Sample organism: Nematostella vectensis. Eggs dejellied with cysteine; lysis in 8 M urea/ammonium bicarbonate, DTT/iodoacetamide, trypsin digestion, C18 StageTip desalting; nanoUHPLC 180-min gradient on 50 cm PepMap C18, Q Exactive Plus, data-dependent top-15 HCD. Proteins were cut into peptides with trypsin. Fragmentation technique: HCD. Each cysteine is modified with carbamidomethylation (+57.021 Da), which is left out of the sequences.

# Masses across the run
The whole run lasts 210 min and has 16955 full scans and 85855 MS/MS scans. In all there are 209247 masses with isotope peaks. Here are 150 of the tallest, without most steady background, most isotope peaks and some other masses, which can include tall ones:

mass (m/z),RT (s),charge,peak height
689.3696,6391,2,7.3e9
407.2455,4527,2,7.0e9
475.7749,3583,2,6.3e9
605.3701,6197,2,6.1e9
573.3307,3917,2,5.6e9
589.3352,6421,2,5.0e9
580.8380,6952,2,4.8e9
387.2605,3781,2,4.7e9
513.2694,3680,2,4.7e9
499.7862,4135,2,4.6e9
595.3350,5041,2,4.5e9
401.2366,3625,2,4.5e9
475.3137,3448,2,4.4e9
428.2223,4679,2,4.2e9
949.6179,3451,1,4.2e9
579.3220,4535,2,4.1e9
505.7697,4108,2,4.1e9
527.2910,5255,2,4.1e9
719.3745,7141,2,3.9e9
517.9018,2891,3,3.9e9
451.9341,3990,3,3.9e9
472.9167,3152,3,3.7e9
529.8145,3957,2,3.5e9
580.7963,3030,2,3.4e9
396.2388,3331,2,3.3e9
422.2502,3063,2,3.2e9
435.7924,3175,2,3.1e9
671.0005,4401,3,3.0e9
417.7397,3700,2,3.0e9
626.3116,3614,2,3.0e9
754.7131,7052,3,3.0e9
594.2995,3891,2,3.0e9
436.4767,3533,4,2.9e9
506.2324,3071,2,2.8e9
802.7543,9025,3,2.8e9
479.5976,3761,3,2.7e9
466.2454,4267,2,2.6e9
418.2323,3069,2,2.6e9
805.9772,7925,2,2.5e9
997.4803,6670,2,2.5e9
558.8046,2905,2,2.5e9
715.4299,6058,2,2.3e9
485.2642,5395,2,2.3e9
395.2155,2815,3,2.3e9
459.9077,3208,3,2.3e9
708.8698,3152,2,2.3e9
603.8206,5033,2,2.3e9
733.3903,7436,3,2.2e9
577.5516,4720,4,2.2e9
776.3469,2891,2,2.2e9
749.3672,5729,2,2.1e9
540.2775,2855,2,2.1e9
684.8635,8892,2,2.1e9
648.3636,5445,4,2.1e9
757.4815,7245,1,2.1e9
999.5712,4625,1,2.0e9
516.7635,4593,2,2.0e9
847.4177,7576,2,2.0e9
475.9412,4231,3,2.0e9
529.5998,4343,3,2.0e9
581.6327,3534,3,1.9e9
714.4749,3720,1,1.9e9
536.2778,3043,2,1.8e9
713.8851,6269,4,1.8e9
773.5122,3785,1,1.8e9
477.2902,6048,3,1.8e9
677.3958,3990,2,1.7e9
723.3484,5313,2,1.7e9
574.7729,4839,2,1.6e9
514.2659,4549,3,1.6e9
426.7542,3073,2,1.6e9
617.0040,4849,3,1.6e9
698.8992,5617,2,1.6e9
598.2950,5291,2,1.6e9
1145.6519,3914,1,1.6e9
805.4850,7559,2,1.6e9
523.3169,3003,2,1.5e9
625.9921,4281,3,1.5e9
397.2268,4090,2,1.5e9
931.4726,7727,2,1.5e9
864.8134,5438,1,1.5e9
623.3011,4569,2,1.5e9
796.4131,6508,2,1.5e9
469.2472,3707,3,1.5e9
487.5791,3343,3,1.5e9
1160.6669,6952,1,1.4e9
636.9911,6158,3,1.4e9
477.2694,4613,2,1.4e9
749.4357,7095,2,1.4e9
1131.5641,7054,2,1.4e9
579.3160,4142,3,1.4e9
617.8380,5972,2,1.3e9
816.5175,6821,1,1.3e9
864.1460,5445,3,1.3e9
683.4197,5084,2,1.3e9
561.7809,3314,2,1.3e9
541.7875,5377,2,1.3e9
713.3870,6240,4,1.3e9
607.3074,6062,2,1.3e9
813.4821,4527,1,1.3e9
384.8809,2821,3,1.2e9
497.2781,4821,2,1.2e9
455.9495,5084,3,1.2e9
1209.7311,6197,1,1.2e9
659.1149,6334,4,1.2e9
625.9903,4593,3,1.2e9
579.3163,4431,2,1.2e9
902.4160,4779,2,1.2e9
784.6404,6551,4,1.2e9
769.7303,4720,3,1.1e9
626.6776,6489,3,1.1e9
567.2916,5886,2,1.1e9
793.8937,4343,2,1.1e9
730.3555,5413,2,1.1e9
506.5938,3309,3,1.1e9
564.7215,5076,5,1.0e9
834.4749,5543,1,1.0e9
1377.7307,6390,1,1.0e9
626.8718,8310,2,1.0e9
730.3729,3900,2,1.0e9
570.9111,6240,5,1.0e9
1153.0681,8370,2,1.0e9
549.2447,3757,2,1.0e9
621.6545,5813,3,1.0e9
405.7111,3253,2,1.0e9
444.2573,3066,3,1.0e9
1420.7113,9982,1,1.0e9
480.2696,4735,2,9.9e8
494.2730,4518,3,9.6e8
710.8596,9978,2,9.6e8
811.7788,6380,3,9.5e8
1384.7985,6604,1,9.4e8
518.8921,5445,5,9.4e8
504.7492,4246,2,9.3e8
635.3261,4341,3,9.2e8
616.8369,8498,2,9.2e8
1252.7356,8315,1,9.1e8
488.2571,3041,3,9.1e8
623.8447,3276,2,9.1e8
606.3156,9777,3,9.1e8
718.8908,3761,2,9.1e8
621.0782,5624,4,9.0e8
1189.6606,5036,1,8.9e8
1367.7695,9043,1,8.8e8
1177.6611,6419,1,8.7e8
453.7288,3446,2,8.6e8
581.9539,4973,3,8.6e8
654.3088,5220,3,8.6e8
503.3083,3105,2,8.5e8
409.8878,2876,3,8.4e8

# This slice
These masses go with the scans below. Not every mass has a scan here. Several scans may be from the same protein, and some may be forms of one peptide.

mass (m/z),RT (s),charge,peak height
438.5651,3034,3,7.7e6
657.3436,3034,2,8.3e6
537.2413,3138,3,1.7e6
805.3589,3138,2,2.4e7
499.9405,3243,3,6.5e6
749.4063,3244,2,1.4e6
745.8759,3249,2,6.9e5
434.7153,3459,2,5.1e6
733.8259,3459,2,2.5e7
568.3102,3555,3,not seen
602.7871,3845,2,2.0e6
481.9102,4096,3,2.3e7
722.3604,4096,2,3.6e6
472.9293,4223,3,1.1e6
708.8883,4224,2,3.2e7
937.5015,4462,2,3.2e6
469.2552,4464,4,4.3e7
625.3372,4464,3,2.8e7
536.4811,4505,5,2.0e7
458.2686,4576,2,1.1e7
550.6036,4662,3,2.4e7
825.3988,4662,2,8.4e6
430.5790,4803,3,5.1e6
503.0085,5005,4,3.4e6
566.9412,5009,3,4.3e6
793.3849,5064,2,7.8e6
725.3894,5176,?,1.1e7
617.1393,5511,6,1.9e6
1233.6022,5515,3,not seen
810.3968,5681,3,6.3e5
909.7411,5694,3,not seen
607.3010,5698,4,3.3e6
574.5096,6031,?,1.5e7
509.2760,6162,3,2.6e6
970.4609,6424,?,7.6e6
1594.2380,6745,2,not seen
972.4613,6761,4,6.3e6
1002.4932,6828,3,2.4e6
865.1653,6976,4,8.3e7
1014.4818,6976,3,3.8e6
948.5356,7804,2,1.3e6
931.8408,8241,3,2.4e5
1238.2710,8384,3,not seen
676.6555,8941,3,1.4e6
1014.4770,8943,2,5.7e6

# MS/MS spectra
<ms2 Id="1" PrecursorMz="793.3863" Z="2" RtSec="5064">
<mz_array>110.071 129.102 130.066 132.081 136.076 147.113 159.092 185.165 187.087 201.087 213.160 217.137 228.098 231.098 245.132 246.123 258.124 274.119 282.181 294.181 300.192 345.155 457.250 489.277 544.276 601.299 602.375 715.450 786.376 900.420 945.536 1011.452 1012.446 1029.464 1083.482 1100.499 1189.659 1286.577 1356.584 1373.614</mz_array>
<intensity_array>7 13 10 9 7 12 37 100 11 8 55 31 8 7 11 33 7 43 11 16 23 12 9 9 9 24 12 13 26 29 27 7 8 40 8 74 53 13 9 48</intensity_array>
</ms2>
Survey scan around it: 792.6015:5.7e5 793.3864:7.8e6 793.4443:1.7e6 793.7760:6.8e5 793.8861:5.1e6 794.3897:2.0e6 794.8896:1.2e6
Match: IVSWAENGQGSYFK 0.99
Interpreted peaks: 129.102 -> y1-H2O, 136.076 -> immonium Y, 147.113 -> y1, 159.092 -> immonium W, 185.165 -> a2, 201.087 -> internal-AE, 213.160 -> b2, 246.123 -> internal-SW-CO, 258.124 -> internal-WA, 274.119 -> internal-SW, 282.181 -> b3-H2O, 294.181 -> y2, 300.192 -> b3, 345.155 -> internal-SWA, 544.276 -> y4, 601.299 -> y5, 786.376 -> y7, 900.420 -> y8, 1011.452 -> y9-H2O, 1012.446 -> y9-NH3, 1029.464 -> y9, 1083.482 -> y10-NH3, 1100.499 -> y10, 1286.577 -> y11, 1356.584 -> y12-NH3, 1373.614 -> y12

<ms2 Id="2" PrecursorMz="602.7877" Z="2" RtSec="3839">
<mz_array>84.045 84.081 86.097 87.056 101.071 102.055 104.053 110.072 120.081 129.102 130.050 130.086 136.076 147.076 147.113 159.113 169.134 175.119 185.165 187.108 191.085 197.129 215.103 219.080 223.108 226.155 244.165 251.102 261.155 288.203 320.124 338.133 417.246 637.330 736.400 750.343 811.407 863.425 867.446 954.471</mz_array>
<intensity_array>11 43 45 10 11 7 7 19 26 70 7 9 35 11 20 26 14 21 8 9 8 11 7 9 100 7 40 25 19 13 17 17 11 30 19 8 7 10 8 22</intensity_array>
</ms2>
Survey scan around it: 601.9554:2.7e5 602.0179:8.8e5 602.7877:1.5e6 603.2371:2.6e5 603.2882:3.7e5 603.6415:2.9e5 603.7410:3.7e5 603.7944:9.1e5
Match: SYSMVGYGVNK 0.99
Interpreted peaks: 84.081 -> immonium K-NH3, 87.056 -> immonium N, 104.053 -> immonium M, 129.102 -> y1-H2O, 130.086 -> y1-NH3, 136.076 -> immonium Y, 147.113 -> y1, 191.085 -> internal-SM-CO, 219.080 -> internal-SM, 223.108 -> a2, 251.102 -> b2, 261.155 -> y2, 320.124 -> b3-H2O, 338.133 -> b3, 417.246 -> y4, 637.330 -> y6, 736.400 -> y7, 867.446 -> y8, 954.471 -> y9

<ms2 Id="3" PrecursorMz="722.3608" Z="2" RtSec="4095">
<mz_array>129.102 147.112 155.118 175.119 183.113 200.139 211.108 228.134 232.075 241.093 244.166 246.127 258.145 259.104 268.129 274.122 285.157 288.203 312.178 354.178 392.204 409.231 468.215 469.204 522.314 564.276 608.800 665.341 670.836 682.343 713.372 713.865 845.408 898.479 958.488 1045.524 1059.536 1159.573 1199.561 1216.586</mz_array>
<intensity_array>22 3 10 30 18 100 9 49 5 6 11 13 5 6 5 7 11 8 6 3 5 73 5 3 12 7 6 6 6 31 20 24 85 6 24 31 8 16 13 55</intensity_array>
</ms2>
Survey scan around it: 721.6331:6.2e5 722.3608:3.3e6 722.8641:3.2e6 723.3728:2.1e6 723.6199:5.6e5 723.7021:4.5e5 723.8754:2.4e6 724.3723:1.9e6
Match: NLGNSIYCLPHR 0.99
Interpreted peaks: 175.119 -> y1, 200.139 -> a2, 211.108 -> b2-NH3, 228.134 -> b2, 241.093 -> internal-GNS-H2O, 246.127 -> internal-CL-CO, 259.104 -> internal-GNS, 268.129 -> b3-NH3, 274.122 -> internal-CL, 285.157 -> b3, 312.178 -> y2, 392.204 -> y3-NH3, 409.231 -> y3, 468.215 -> b5-H2O, 469.204 -> b5-NH3, 522.314 -> y4, 608.800 -> y10++, 665.341 -> y11++, 682.343 -> y5, 845.408 -> y6, 958.488 -> y7, 1045.524 -> y8, 1159.573 -> y9, 1199.561 -> y10-NH3, 1216.586 -> y10

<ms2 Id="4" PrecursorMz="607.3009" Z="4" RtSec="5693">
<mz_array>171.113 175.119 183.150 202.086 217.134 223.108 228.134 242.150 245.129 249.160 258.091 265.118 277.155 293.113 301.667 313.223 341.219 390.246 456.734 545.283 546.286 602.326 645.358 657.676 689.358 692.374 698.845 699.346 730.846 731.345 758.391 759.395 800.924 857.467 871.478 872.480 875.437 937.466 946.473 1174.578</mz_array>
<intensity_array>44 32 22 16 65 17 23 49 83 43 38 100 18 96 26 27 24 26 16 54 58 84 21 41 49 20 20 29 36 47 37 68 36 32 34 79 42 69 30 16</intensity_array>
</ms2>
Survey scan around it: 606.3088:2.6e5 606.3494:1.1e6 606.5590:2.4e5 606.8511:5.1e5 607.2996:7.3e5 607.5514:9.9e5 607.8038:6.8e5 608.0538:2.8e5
Match: YEYPCIGGAIKDIAWSPDSKR 0.99
Interpreted peaks: 171.113 -> internal-IG, 175.119 -> y1, 228.134 -> internal-IGG, 242.150 -> internal-GAI, 258.091 -> internal-PC, 265.118 -> a2, 293.113 -> b2, 301.667 -> y5++, 313.223 -> internal-AIK, 390.246 -> y3, 602.326 -> y5, 657.676 -> y18+++, 689.358 -> y6, 800.924 -> y15++, 857.467 -> y16++, 875.437 -> y7, 946.473 -> y8, 1174.578 -> y10

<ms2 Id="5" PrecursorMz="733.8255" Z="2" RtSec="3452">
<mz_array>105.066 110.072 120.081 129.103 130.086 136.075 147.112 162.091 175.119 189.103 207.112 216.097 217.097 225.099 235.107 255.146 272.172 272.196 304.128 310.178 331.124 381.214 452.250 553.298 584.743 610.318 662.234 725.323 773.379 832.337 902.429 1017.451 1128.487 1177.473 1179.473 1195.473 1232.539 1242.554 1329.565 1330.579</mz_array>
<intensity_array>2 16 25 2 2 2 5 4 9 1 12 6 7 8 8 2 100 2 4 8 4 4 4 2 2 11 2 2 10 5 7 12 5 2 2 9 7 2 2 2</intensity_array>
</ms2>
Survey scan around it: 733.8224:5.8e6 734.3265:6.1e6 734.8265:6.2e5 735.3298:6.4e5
Match: FSSQDEYGTAAYK 0.99
Interpreted peaks: 120.081 -> immonium F, 129.103 -> y1-H2O, 130.086 -> y1-NH3, 136.075 -> immonium Y, 147.112 -> y1, 207.112 -> a2, 216.097 -> internal-SQ, 217.097 -> b2-H2O, 235.107 -> b2, 304.128 -> b3-H2O, 310.178 -> y2, 331.124 -> internal-SQD, 381.214 -> y3, 452.250 -> y4, 553.298 -> y5, 610.318 -> y6, 773.379 -> y7, 902.429 -> y8, 1017.451 -> y9, 1128.487 -> y10-NH3, 1232.539 -> y11

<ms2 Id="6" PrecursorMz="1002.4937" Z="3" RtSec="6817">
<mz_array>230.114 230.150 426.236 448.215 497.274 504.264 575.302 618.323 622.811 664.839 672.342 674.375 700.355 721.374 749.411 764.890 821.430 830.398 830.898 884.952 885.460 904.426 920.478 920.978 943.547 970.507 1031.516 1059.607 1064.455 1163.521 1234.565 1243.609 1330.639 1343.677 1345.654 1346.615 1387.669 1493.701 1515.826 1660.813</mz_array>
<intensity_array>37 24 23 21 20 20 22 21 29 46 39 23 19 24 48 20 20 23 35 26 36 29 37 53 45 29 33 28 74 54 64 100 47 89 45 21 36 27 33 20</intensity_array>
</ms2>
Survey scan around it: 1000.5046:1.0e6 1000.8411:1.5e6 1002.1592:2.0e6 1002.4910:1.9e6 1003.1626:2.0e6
Match: TQISGEKQEVIDLAYSPDGGWLAVASDR 0.90
Interpreted peaks: 230.114 -> b2, 448.215 -> y4, 618.323 -> y6, 664.839 -> b12++, 721.374 -> b13++, 830.898 -> y16-NH3++, 1031.516 -> y10, 1243.609 -> y12, 1330.639 -> y13, 1493.701 -> y14, 1660.813 -> y16-NH3

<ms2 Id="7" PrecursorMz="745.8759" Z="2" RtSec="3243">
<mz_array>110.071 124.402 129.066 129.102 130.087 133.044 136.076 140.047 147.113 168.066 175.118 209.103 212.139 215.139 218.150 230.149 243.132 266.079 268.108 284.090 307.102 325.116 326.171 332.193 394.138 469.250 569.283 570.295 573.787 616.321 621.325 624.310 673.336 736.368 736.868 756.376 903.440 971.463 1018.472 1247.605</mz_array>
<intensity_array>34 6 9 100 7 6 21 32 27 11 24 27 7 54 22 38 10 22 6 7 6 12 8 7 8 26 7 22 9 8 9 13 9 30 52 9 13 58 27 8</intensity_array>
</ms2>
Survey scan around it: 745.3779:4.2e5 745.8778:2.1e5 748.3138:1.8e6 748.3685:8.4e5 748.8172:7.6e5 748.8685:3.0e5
Match: EITKDFWTHNAK selected as M+1 0.99
Interpreted peaks: 110.071 -> immonium H, 129.102 -> y1-H2O, 130.087 -> y1-NH3, 147.113 -> y1, 212.139 -> internal-TK-H2O, 215.139 -> a2, 218.150 -> y2, 230.149 -> internal-TK, 243.132 -> b2, 326.171 -> b3-H2O, 332.193 -> y3, 469.250 -> y4, 569.283 -> b5-H2O, 570.295 -> y5, 573.787 -> y9++, 624.310 -> y10++, 736.368 -> precursor-H2O++, 736.868 -> precursor-NH3++, 756.376 -> y6, 903.440 -> y7, 1018.472 -> y8, 1247.605 -> y10

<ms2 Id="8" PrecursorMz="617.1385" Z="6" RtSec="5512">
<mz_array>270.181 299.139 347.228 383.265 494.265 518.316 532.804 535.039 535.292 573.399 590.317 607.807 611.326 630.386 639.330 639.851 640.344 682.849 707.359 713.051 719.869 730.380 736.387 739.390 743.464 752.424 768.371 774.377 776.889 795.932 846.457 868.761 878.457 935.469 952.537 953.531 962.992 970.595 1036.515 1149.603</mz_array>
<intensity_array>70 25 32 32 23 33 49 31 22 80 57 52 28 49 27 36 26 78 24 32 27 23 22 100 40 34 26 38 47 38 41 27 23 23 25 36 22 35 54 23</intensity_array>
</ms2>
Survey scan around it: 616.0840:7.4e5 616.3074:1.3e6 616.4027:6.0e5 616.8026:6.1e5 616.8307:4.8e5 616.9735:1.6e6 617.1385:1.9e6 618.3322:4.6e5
Match: VFLWDSGSTVGNLN[Deamidated]GSHSATINCVDYKPTRPFR selected as M+1 0.40 / VFLWDSGSTVGNLNGSHSATINCVDYKPTRPFR selected as M+2 0.10 / VFLWDSGSTVGN[Deamidated]LNGSHSATINCVDYKPTRPFR selected as M+1 0.10
A deamidated peptide is hard to tell from a heavier isotope of the unmodified one.
Interpreted peaks, taking the likeliest candidate: 532.804 -> y8++, 590.317 -> y9++, 639.851 -> y10++, 719.869 -> y11++, 768.371 -> y12-NH3++, 774.377 -> y20+++, 776.889 -> y12++, 962.992 -> y16++

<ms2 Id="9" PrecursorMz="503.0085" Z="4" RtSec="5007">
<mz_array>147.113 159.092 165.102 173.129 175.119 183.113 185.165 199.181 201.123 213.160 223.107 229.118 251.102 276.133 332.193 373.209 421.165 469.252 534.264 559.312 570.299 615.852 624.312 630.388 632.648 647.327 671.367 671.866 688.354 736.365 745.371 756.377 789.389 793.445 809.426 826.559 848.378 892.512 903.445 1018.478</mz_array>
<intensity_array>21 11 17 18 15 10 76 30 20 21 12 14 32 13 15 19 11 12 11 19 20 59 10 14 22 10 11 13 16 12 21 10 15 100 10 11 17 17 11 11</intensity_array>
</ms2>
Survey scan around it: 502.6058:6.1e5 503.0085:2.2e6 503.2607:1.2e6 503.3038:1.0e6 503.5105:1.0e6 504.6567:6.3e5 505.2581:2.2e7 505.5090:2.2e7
Match: IDYKEITKDFWTHNAK 0.99
Interpreted peaks: 147.113 -> y1, 159.092 -> immonium W, 201.123 -> a2, 229.118 -> b2, 332.193 -> y3, 469.252 -> y4, 570.299 -> y5, 624.312 -> y10++, 632.648 -> y15+++, 736.365 -> y12-H2O++, 745.371 -> y12++, 756.377 -> y6, 809.426 -> y13++, 903.445 -> y7, 1018.478 -> y8

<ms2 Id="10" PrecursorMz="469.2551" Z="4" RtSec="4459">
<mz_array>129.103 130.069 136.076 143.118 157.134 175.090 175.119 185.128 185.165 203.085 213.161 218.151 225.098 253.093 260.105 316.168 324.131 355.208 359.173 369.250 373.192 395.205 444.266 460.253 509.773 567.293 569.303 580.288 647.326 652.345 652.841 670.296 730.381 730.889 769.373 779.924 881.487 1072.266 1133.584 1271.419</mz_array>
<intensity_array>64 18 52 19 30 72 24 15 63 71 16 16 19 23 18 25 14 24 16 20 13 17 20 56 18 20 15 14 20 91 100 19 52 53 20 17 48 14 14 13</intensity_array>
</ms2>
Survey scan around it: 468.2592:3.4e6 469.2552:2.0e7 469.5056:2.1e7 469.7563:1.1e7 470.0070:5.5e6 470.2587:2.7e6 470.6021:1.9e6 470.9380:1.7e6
Match: MALVGVGIDHAQLVDHAK 0.99
Interpreted peaks: 129.103 -> y1-H2O, 175.090 -> a2, 203.085 -> b2, 218.151 -> y2, 316.168 -> b3, 324.131 -> internal-DHA, 355.208 -> y3, 369.250 -> internal-LVGV, 509.773 -> y9++, 567.293 -> y10++, 569.303 -> y5, 652.345 -> y12++, 652.841 -> y12++ isotope, 730.381 -> y14++, 730.889 -> y14++ isotope, 779.924 -> y15++, 881.487 -> y8, 1133.584 -> y10

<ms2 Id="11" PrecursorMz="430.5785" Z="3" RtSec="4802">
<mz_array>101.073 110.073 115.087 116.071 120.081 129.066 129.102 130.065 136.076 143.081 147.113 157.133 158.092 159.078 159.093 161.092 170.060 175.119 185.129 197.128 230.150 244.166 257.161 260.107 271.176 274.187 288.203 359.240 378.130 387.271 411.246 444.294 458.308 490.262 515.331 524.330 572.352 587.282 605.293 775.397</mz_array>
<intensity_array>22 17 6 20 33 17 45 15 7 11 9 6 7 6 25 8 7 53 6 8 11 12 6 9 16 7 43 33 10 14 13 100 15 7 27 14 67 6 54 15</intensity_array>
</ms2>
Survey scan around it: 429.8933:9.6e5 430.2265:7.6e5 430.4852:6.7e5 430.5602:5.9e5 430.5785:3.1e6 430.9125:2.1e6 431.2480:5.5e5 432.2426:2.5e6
Match: KVFDDLGAGVLR 0.99
Interpreted peaks: 101.073 -> internal-GA-CO, 120.081 -> immonium F, 129.066 -> internal-GA, 158.092 -> y1-NH3, 175.119 -> y1, 271.176 -> y2-NH3, 288.203 -> y2, 378.130 -> internal-FDD, 387.271 -> y3, 444.294 -> y4, 490.262 -> b4, 515.331 -> y5, 572.352 -> y6, 587.282 -> b5-H2O, 605.293 -> b5, 775.397 -> b7

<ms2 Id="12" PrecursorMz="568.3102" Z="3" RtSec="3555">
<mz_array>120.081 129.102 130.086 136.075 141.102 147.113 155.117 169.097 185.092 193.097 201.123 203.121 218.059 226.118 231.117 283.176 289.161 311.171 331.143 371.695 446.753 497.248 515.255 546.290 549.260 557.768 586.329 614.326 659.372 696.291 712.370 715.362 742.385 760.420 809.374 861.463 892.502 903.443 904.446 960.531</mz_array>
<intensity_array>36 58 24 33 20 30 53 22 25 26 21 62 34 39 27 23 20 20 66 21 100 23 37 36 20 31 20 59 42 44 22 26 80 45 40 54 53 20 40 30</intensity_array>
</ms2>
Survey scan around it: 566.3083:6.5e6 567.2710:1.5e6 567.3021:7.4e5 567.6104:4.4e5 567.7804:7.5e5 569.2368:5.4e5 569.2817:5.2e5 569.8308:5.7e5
Match: ERQTVQVTTLDNGLK selected as M+1 0.99
Interpreted peaks: 129.102 -> y1-H2O, 130.086 -> y1-NH3, 147.113 -> y1, 371.695 -> b6++, 497.248 -> b4-H2O, 515.255 -> b4, 546.290 -> y5, 586.329 -> a5, 614.326 -> b5, 659.372 -> y6, 742.385 -> b6, 760.420 -> y7, 861.463 -> y8, 960.531 -> y9

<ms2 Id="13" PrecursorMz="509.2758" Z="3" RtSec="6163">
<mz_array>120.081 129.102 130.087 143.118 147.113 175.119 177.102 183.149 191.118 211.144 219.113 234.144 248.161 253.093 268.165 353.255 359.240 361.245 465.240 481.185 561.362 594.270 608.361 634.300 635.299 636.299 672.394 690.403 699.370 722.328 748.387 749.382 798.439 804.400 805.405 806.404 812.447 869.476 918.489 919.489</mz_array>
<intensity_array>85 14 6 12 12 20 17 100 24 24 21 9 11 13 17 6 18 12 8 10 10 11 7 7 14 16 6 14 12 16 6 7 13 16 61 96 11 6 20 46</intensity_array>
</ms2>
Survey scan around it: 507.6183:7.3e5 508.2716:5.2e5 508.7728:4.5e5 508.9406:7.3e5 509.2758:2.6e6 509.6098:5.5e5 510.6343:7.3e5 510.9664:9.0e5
Match: DHPMLAGLETVLTK selected as M+1 0.90
Interpreted peaks: 129.102 -> y1-H2O, 130.087 -> y1-NH3, 147.113 -> y1, 248.161 -> y2, 253.093 -> b2, 361.245 -> y3, 481.185 -> b4, 561.362 -> y5, 594.270 -> b5, 672.394 -> y6-H2O, 690.403 -> y6, 722.328 -> b7

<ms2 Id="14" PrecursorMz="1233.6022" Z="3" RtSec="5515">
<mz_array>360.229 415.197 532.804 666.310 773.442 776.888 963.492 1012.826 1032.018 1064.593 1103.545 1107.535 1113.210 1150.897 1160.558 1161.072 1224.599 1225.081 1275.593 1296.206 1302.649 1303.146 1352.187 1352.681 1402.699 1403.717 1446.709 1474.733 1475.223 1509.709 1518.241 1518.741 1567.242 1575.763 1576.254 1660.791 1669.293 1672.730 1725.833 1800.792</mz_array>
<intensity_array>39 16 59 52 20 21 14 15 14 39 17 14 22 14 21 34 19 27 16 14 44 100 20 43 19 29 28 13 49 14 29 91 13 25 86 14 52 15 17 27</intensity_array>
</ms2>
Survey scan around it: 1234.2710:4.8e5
Match: VFLWDSGSTVGNLN[Deamidated]GSHSATINCVDYKPTRPFR selected as M+2 0.75 / VFLWDSGSTVGN[Deamidated]LNGSHSATINCVDYKPTRPFR selected as M+2 0.10
Interpreted peaks, taking the likeliest candidate: 360.229 -> b3, 415.197 -> internal-LWD, 532.804 -> y8++, 773.442 -> y6, 776.888 -> y12++, 1064.593 -> y8, 1103.545 -> y19++, 1150.897 -> y31+++, 1161.072 -> y20++, 1303.146 -> y23++, 1352.681 -> y24++, 1446.709 -> y26++, 1475.223 -> y27++, 1518.741 -> y28++, 1567.242 -> y29-H2O++, 1576.254 -> y29++, 1660.791 -> y30-NH3++, 1669.293 -> y30++, 1725.833 -> y31++

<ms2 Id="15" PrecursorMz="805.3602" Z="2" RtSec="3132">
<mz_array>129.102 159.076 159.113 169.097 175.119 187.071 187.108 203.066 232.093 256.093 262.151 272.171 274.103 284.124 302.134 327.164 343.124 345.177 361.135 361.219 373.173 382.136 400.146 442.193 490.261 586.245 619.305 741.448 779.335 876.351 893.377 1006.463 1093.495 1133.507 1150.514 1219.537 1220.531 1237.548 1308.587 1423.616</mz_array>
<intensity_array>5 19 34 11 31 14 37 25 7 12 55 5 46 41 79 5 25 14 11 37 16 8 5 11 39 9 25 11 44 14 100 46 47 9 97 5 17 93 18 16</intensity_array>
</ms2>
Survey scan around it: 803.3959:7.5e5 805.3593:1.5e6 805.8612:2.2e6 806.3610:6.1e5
Match: VSDASGSLNCEEVSR 0.99
Interpreted peaks: 159.076 -> internal-AS, 159.113 -> a2, 169.097 -> b2-H2O, 175.119 -> y1, 187.071 -> internal-DA, 187.108 -> b2, 203.066 -> internal-SD, 232.093 -> internal-SGS, 256.093 -> internal-SDA-H2O, 262.151 -> y2, 274.103 -> internal-SDA, 284.124 -> b3-H2O, 302.134 -> b3, 345.177 -> a4, 361.135 -> internal-SDAS, 361.219 -> y3, 373.173 -> b4, 442.193 -> b5-H2O, 490.261 -> y4, 586.245 -> b7-H2O, 619.305 -> y5, 779.335 -> y6, 876.351 -> y7-NH3, 893.377 -> y7, 1006.463 -> y8, 1093.495 -> y9, 1150.514 -> y10, 1219.537 -> y11-H2O, 1220.531 -> y11-NH3, 1237.548 -> y11, 1308.587 -> y12, 1423.616 -> y13

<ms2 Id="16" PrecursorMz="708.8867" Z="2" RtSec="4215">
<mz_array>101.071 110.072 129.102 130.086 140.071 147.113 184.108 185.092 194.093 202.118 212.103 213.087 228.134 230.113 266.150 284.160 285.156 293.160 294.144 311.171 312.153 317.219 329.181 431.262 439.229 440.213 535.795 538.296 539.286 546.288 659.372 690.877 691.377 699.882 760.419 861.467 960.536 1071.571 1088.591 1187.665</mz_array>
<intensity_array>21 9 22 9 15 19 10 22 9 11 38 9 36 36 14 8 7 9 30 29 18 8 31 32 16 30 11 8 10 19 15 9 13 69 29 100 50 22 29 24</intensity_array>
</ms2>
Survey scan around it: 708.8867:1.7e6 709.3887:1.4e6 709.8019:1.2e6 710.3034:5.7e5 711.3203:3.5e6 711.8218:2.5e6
Match: QTVQVTTLDNGLK 0.99
Interpreted peaks: 101.071 -> a1, 129.102 -> y1-H2O, 130.086 -> y1-NH3, 147.113 -> y1, 202.118 -> a2, 212.103 -> b2-H2O, 213.087 -> b2-NH3, 228.134 -> internal-VQ, 230.113 -> b2, 285.156 -> internal-NGL, 311.171 -> b3-H2O, 312.153 -> b3-NH3, 317.219 -> y3, 329.181 -> b3, 431.262 -> y4, 439.229 -> b4-H2O, 440.213 -> b4-NH3, 535.795 -> y10-H2O++, 538.296 -> b5-H2O, 539.286 -> b5-NH3, 546.288 -> y5, 659.372 -> y6, 699.882 -> precursor-H2O++, 760.419 -> y7, 861.467 -> y8, 960.536 -> y9, 1071.571 -> y10-NH3, 1088.591 -> y10, 1187.665 -> y11

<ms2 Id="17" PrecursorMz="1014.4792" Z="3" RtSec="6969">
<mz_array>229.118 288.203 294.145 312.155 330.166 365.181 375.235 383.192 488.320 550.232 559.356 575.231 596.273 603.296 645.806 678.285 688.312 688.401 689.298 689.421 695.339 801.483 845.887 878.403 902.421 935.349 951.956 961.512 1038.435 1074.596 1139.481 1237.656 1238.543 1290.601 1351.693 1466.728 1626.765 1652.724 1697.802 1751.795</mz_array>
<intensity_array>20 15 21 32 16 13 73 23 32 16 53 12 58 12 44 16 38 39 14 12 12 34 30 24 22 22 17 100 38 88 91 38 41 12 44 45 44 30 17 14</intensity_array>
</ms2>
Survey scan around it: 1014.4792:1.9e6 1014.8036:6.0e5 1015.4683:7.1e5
Match: GHENHIPFMQVVGDELVTCSLQDEMR 0.90
Interpreted peaks: 550.232 -> y4, 575.231 -> b5, 596.273 -> b10++, 603.296 -> internal-PFMQV, 645.806 -> b11++, 678.285 -> y5, 688.312 -> b6, 695.339 -> b12++, 845.887 -> b15++, 878.403 -> y7, 902.421 -> b16++, 951.956 -> b17++, 1038.435 -> y8, 1139.481 -> y9, 1238.543 -> y10, 1290.601 -> b11, 1652.724 -> y14, 1751.795 -> y15

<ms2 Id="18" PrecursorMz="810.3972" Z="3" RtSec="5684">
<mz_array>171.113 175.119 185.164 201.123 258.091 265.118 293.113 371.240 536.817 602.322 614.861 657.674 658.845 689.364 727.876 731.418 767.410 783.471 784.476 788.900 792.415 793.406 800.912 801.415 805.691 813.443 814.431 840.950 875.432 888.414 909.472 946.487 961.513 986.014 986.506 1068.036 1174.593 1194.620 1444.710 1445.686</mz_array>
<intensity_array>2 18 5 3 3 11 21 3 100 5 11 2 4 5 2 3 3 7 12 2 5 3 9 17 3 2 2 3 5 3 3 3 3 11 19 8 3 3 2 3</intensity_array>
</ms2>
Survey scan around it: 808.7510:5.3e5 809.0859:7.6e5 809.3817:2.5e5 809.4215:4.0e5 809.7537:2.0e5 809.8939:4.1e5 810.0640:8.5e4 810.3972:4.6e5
Match: YEYPCIGGAIKDIAWSPDSKR selected as M+3 0.90
Interpreted peaks: 175.119 -> y1, 265.118 -> a2, 293.113 -> b2, 602.322 -> y5, 657.674 -> y18+++, 689.364 -> y6, 792.415 -> y15-NH3++, 800.912 -> y15++, 801.415 -> y15++ isotope, 875.432 -> y7, 946.487 -> y8, 986.014 -> y18++, 1174.593 -> y10

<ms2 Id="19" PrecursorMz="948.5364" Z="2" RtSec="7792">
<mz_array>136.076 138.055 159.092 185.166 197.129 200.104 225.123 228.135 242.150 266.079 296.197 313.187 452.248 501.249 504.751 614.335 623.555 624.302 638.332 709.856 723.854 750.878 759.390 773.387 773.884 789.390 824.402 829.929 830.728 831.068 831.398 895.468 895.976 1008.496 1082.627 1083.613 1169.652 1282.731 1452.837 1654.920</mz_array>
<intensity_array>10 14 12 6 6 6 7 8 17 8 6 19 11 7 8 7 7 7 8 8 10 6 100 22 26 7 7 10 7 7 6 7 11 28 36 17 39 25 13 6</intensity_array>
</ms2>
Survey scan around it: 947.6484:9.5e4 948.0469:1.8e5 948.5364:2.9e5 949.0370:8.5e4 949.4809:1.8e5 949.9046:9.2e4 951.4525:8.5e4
Match: IQAMGLLSPELIAEGVVR 0.90
Interpreted peaks: 225.123 -> b2-NH3, 242.150 -> b2, 313.187 -> b3, 501.249 -> b5, 614.335 -> b6, 1082.627 -> y10, 1169.652 -> y11, 1282.731 -> y12, 1452.837 -> y14, 1654.920 -> y16

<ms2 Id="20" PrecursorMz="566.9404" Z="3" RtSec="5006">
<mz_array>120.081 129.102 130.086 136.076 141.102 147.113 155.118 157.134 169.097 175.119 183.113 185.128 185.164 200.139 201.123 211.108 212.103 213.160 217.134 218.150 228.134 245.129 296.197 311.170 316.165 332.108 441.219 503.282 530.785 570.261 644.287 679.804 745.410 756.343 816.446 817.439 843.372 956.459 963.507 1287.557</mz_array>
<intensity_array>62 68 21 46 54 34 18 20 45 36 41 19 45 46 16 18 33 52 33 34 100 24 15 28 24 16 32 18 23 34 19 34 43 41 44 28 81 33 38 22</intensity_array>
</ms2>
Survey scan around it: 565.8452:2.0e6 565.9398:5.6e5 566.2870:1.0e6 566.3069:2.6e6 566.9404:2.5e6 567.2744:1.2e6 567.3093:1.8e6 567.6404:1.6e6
Match: INLADDTLSWEHER 0.99
Interpreted peaks: 175.119 -> y1, 200.139 -> a2, 211.108 -> b2-NH3, 228.134 -> b2, 332.108 -> internal-DDT, 441.219 -> y3, 570.261 -> y4, 644.287 -> y10++, 679.804 -> y11++, 756.343 -> y5, 843.372 -> y6, 956.459 -> y7, 1287.557 -> y10

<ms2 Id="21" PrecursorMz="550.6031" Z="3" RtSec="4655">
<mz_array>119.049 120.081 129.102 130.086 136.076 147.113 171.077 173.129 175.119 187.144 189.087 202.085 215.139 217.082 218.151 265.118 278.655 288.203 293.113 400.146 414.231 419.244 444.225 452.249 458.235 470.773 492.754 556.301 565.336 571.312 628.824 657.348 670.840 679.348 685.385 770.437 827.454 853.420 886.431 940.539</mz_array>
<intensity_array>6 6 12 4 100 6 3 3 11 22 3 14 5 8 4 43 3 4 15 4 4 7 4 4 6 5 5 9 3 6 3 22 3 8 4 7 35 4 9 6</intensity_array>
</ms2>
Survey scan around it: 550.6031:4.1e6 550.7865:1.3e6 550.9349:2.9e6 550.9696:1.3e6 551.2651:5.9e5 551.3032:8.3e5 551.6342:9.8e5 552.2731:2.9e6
Match: YETDSNLGITHMLR 0.99
Interpreted peaks: 136.076 -> immonium Y, 175.119 -> y1, 187.144 -> internal-IT-CO, 189.087 -> internal-TD-CO, 215.139 -> internal-IT, 217.082 -> internal-TD, 265.118 -> a2, 278.655 -> y4++, 288.203 -> y2, 293.113 -> b2, 414.231 -> y7++, 419.244 -> y3, 470.773 -> y8++, 556.301 -> y4, 571.312 -> y10++, 628.824 -> y11++, 657.348 -> y5, 670.840 -> y12-NH3++, 679.348 -> y12++, 770.437 -> y6, 827.454 -> y7, 940.539 -> y8

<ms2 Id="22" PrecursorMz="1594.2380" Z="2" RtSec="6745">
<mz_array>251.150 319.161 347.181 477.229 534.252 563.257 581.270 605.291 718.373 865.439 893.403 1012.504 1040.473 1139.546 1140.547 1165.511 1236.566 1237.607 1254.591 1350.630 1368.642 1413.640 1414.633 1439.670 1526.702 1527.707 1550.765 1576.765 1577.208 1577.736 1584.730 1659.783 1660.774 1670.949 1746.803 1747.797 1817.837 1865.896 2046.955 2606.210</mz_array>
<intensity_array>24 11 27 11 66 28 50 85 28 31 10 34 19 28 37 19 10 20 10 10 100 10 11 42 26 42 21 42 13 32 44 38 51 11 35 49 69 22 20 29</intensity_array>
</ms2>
Match: HLNSEPTNFVNCIGYAPSGDFFIAGSADGK selected as M+2 0.99
Interpreted peaks: 251.150 -> b2, 319.161 -> y3, 347.181 -> b3-H2O, 477.229 -> y5, 534.252 -> y6, 563.257 -> b5-H2O, 581.270 -> b5, 605.291 -> y7, 718.373 -> y8, 865.439 -> y9, 893.403 -> b8, 1012.504 -> y10, 1040.473 -> b9, 1139.546 -> b10, 1140.547 -> b10 isotope, 1236.566 -> b11-NH3, 1254.591 -> y24++, 1350.630 -> y14-H2O, 1368.642 -> y14, 1413.640 -> b12, 1414.633 -> b12 isotope, 1439.670 -> y15, 1526.702 -> b13, 1527.707 -> b13 isotope, 1584.730 -> precursor-NH3++, 1659.783 -> y17, 1660.774 -> y17 isotope, 1746.803 -> b15, 1747.797 -> b15 isotope, 1817.837 -> b16, 2046.955 -> y20

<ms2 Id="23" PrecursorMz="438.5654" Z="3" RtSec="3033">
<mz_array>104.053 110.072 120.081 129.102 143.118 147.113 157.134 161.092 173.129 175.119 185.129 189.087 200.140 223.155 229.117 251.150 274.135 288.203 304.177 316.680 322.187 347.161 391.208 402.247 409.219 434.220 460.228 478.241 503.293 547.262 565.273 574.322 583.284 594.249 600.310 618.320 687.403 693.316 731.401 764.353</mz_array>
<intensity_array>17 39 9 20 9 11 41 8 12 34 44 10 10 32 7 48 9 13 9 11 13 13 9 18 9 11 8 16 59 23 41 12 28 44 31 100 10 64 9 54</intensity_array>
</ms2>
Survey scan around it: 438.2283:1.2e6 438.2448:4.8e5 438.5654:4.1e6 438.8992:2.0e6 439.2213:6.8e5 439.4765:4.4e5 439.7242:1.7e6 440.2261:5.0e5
Match: HIASSSLDTNIR 0.99
Interpreted peaks: 110.072 -> immonium H, 157.134 -> internal-IA-CO, 175.119 -> y1, 185.129 -> internal-IA, 223.155 -> a2, 229.117 -> internal-LD, 251.150 -> b2, 288.203 -> y2, 304.177 -> b3-H2O, 322.187 -> b3, 391.208 -> b4-H2O, 402.247 -> y3, 409.219 -> b4, 478.241 -> b5-H2O, 503.293 -> y4, 565.273 -> b6-H2O, 583.284 -> b6, 600.310 -> y5-H2O, 618.320 -> y5, 731.401 -> y6

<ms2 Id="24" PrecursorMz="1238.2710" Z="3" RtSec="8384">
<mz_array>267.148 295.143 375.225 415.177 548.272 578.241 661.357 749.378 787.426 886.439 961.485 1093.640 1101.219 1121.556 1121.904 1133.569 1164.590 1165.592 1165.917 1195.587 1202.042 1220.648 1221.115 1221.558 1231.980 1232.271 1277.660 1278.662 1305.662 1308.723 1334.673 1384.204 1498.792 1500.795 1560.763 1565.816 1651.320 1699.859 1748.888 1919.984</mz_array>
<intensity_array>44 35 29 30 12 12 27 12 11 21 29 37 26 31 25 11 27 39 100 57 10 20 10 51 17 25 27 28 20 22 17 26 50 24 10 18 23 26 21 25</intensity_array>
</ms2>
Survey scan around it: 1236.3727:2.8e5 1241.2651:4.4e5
Match: FFNGDSYIVLNTYKEPSTEN[Deamidated]LLYDVHFWIGK selected as M+2 0.55 / FFNGDSYIVLN[Deamidated]TYKEPSTENLLYDVHFWIGK selected as M+2 0.25 / FFN[Deamidated]GDSYIVLNTYKEPSTENLLYDVHFWIGK selected as M+2 0.10
Interpreted peaks, taking the likeliest candidate: 267.148 -> a2, 295.143 -> b2, 787.426 -> y6, 1164.590 -> y9, 1165.592 -> y9 isotope, 1221.115 -> y20++, 1277.660 -> y10, 1278.662 -> y10 isotope, 1334.673 -> y22++, 1384.204 -> y23++, 1565.816 -> y26++, 1699.859 -> y29-H2O++, 1919.984 -> y16

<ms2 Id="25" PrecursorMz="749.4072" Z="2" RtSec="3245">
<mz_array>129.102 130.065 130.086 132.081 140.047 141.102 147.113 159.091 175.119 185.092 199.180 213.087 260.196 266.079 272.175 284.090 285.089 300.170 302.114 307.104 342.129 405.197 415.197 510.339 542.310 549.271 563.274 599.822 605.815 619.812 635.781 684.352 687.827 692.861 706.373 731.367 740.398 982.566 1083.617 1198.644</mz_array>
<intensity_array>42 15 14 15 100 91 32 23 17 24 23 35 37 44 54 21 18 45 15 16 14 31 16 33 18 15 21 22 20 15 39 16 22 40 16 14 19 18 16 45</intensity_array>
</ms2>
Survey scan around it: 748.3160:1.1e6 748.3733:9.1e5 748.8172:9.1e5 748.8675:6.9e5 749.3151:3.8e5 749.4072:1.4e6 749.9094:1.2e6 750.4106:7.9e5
Match: IWDTTQKDHLLK 0.99
Interpreted peaks: 129.102 -> y1-H2O, 130.086 -> y1-NH3, 147.113 -> y1, 159.091 -> immonium W, 260.196 -> y2, 272.175 -> a2, 300.170 -> b2, 302.114 -> internal-WD, 415.197 -> b3, 510.339 -> y4, 542.310 -> y9++, 563.274 -> b9++, 599.822 -> y10++, 619.812 -> b10++, 684.352 -> y11-NH3++, 692.861 -> y11++, 740.398 -> precursor-H2O++, 982.566 -> y8, 1083.617 -> y9, 1198.644 -> y10

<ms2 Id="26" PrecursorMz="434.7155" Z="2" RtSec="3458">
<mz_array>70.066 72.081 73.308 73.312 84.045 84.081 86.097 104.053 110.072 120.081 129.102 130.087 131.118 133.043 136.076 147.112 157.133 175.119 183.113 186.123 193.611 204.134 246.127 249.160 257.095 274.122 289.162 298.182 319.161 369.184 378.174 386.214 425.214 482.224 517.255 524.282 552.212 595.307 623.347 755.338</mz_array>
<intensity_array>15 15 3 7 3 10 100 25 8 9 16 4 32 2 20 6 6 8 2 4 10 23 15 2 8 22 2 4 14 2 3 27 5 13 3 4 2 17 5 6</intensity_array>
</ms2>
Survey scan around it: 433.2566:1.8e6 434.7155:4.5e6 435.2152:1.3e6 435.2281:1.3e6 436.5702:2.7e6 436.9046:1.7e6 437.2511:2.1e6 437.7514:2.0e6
Match: LCLYDGK 0.99
Interpreted peaks: 84.081 -> immonium K-NH3, 86.097 -> immonium L/I, 129.102 -> y1-H2O, 130.087 -> y1-NH3, 133.043 -> immonium C(cam), 136.076 -> immonium Y, 147.112 -> y1, 186.123 -> y2-H2O, 204.134 -> y2, 246.127 -> a2, 274.122 -> b2, 319.161 -> y3, 378.174 -> y6++, 482.224 -> y4, 552.212 -> internal-CLYD, 595.307 -> y5, 755.338 -> y6

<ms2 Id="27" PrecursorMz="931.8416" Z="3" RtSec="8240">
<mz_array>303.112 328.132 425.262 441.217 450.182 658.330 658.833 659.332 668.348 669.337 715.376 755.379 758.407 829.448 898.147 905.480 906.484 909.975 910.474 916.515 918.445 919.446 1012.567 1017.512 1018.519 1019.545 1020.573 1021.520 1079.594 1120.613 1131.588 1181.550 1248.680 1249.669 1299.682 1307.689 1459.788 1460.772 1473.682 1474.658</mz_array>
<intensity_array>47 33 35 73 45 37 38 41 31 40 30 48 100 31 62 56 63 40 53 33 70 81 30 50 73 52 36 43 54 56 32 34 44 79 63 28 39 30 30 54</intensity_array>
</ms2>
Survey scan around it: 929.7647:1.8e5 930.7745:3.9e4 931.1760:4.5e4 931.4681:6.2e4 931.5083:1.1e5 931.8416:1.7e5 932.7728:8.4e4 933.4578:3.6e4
Match: LAEVEEAPPLAVLPIYSQLPSDLQAK selected as M+2 0.50
Interpreted peaks: 758.407 -> y7, 918.445 -> b9-H2O, 919.446 -> b9-H2O isotope, 1459.788 -> y13

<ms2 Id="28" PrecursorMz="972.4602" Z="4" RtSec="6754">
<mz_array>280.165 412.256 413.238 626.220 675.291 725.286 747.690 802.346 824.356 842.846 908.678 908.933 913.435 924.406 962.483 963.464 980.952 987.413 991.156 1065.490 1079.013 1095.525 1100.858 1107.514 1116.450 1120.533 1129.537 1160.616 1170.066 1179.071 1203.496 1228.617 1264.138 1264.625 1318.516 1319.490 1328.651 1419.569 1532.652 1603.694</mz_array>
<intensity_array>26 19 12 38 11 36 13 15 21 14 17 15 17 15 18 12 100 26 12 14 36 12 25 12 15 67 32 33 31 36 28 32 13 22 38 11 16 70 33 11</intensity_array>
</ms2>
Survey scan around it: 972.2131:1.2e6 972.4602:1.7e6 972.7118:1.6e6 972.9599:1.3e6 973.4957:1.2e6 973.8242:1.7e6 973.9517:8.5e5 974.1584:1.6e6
Match: AMTYAHNYLGQTDHPFLPVTVVAEGKETNDFN[Deamidated]SAF selected as M+1 0.35 / AMTYAHNYLGQTDHPFLPVTVVAEGKETN[Deamidated]DFNSAF selected as M+1 0.30 / AMTYAHNYLGQTDHPFLPVTVVAEGKETNDFNSAF selected as M+2 0.25
A deamidated peptide is hard to tell from a heavier isotope of the unmodified one.
Interpreted peaks, taking the likeliest candidate: 675.291 -> b6, 802.346 -> b14++, 924.406 -> b16++, 963.464 -> y18++, 980.952 -> b17++, 1065.490 -> b9, 1079.013 -> b19++, 1100.858 -> b30+++, 1120.533 -> b20-H2O++, 1129.537 -> b20++, 1170.066 -> b21-H2O++, 1179.071 -> b21++, 1228.617 -> b22++, 1264.138 -> b23++, 1328.651 -> b24++, 1603.694 -> b14

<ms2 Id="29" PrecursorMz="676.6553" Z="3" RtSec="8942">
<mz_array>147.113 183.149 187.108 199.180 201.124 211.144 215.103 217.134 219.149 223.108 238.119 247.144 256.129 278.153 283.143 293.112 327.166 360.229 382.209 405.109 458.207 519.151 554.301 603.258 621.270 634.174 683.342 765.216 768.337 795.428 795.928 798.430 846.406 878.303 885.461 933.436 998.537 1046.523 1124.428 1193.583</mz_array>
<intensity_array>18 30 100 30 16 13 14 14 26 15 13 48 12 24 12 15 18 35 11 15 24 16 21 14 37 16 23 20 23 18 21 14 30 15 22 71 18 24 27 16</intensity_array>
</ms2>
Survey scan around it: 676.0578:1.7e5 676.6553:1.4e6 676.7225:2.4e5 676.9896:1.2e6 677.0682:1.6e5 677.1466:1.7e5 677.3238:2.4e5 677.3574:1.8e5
Match: DVPGTAMYFLSYEYLMK 0.99
Interpreted peaks: 147.113 -> y1, 187.108 -> a2, 215.103 -> b2, 238.119 -> internal-PGT-H2O, 256.129 -> internal-PGT, 278.153 -> y2, 327.166 -> internal-PGTA, 458.207 -> internal-PGTAM, 554.301 -> y4, 621.270 -> internal-PGTAMY, 683.342 -> y5, 846.406 -> y6, 933.436 -> y7, 1046.523 -> y8, 1193.583 -> y9

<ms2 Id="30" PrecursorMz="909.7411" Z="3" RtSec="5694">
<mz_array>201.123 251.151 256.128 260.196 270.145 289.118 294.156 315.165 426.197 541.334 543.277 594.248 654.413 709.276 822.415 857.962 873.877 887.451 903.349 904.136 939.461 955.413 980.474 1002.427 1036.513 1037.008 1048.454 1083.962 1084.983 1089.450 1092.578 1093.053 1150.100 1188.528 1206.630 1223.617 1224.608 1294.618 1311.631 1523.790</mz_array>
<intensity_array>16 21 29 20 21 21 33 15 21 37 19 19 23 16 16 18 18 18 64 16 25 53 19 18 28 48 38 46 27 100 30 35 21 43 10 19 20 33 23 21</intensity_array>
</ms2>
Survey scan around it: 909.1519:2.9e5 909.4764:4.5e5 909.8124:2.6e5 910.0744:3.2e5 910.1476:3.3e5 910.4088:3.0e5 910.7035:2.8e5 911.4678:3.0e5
Match: SSVTSVAWYDNDTLVSVGHDCCVR 0.90
Interpreted peaks: 201.123 -> internal-VT, 256.128 -> b3-H2O, 289.118 -> y4-NH3++, 294.156 -> internal-VGH, 543.277 -> b6-H2O, 594.248 -> y4, 709.276 -> y5, 873.877 -> y15++, 903.349 -> y7, 955.413 -> y16++, 1002.427 -> y8, 1048.454 -> y17++, 1083.962 -> y18++, 1089.450 -> y9, 1188.528 -> y10

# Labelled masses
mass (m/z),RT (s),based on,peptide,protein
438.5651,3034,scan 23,HIASSSLDTNIR,Actin-interacting protein 1 (A7RZB4)
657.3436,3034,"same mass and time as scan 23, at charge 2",HIASSSLDTNIR,Actin-interacting protein 1 (A7RZB4)
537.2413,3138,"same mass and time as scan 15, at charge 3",VSDASGSLNCEEVSR,Gelsolin-like domain-containing protein (A7RZ88)
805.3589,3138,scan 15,VSDASGSLNCEEVSR,Gelsolin-like domain-containing protein (A7RZ88)
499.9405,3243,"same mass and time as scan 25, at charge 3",IWDTTQKDHLLK,Actin-interacting protein 1 (A7RZB4)
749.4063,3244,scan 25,IWDTTQKDHLLK,Actin-interacting protein 1 (A7RZB4)
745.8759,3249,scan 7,EITKDFWTHNAK selected as M+1,Actin-interacting protein 1 (A7RZB4)
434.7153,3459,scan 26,LCLYDGK,Actin-interacting protein 1 (A7RZB4)
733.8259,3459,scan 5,FSSQDEYGTAAYK,Gelsolin-like domain-containing protein (A7RZ88)
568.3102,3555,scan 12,ERQTVQVTTLDNGLK selected as M+1,Uncharacterized protein (A7S8C3)
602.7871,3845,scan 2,SYSMVGYGVNK,Kinesin-like protein 6 (A7SL10)
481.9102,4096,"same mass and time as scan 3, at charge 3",NLGNSIYCLPHR,Uncharacterized protein (A7S8C3)
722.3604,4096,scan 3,NLGNSIYCLPHR,Uncharacterized protein (A7S8C3)
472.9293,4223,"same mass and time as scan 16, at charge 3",QTVQVTTLDNGLK,Uncharacterized protein (A7S8C3)
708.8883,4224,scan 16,QTVQVTTLDNGLK,Uncharacterized protein (A7S8C3)
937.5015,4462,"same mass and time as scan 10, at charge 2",MALVGVGIDHAQLVDHAK,Uncharacterized protein (A7S8C3)
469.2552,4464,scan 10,MALVGVGIDHAQLVDHAK,Uncharacterized protein (A7S8C3)
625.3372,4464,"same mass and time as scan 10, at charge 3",MALVGVGIDHAQLVDHAK,Uncharacterized protein (A7S8C3)
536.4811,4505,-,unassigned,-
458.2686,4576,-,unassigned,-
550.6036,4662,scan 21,YETDSNLGITHMLR,Uncharacterized protein (A7S8C3)
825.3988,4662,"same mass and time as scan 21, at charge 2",YETDSNLGITHMLR,Uncharacterized protein (A7S8C3)
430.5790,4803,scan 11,KVFDDLGAGVLR,Kinesin-like protein 6 (A7SL10)
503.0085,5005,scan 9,IDYKEITKDFWTHNAK,Actin-interacting protein 1 (A7RZB4)
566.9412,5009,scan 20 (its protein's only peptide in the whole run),INLADDTLSWEHER,Nicalin (A7SNU3) (rests on one peptide)
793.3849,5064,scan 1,IVSWAENGQGSYFK,Actin-interacting protein 1 (A7RZB4)
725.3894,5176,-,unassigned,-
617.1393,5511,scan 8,VFLWDSGSTVGNLN[Deamidated]GSHSATINCVDYKPTRPFR selected as M+1 (only a guess),"Actin-interacting protein 1 (A7RZB4), if the peptide is right"
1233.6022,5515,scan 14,VFLWDSGSTVGNLN[Deamidated]GSHSATINCVDYKPTRPFR selected as M+2 (uncertain),Actin-interacting protein 1 (A7RZB4)
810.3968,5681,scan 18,YEYPCIGGAIKDIAWSPDSKR selected as M+3,Actin-interacting protein 1 (A7RZB4)
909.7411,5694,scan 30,SSVTSVAWYDNDTLVSVGHDCCVR,Actin-interacting protein 1 (A7RZB4)
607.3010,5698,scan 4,YEYPCIGGAIKDIAWSPDSKR,Actin-interacting protein 1 (A7RZB4)
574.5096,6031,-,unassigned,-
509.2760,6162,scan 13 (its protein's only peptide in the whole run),DHPMLAGLETVLTK selected as M+1,Nicalin (A7SNU3) (rests on one peptide)
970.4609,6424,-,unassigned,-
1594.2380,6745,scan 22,HLNSEPTNFVNCIGYAPSGDFFIAGSADGK selected as M+2,Actin-interacting protein 1 (A7RZB4)
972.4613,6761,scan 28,AMTYAHNYLGQTDHPFLPVTVVAEGKETNDFN[Deamidated]SAF selected as M+1 (uncertain),Gelsolin-like domain-containing protein (A7RZ88)
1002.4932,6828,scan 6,TQISGEKQEVIDLAYSPDGGWLAVASDR,Actin-interacting protein 1 (A7RZB4)
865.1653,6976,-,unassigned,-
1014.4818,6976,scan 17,GHENHIPFMQVVGDELVTCSLQDEMR,Actin-interacting protein 1 (A7RZB4)
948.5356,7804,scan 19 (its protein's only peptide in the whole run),IQAMGLLSPELIAEGVVR,15-hydroxyprostaglandin dehydrogenase [NAD(+)] (A7SGX6) (rests on one peptide)
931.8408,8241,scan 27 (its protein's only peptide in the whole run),LAEVEEAPPLAVLPIYSQLPSDLQAK selected as M+2 (uncertain),"RNA helicase (A7SKZ8), if the peptide is right (rests on one peptide)"
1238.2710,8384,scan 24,FFNGDSYIVLNTYKEPSTEN[Deamidated]LLYDVHFWIGK selected as M+2 (uncertain),Gelsolin-like domain-containing protein (A7RZ88)
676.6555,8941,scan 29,DVPGTAMYFLSYEYLMK,Mitochondrial carnitine/acylcarnitine carrier protein (A7S3K4)
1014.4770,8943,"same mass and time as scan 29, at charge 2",DVPGTAMYFLSYEYLMK,Mitochondrial carnitine/acylcarnitine carrier protein (A7S3K4)

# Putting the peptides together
- Scans 1, 4, 6, 7, 9, 14, 17, 18, 22, 23, 25, 26 and 30: 12 peptides of Actin-interacting protein 1 (NEMVEDRAFT_v1g164461, A7RZB4). These scans cover residues 84-116, 130-162, 184-220, 348-361, 364-389, 483-510, 518-533, 545-556 and 576-599 of its 606 residues. Scan 8 may belong here too.
- Scans 2 and 11: 2 peptides of Kinesin-like protein 6 (NEMVEDRAFT_v1g245960, A7SL10). These scans cover residues 82-93 and 114-124 of its 983 residues.
- Scans 3, 10, 12, 16 and 21: 5 peptides of Uncharacterized protein (NEMVEDRAFT_v1g243534, A7S8C3). These scans cover residues 48-62, 85-98, 199-210 and 232-249 of its 696 residues.
- Scans 5, 15, 24 and 28: 4 peptides of Gelsolin-like domain-containing protein (NEMVEDRAFT_v1g98476, A7RZ88). These scans cover residues 69-112, 261-275 and 314-348 of its 348 residues.
- Scans 13 and 20: 2 peptides of Nicalin (NEMVEDRAFT_v1g191831, A7SNU3). These scans cover residues 357-370 and 470-483 of its 563 residues.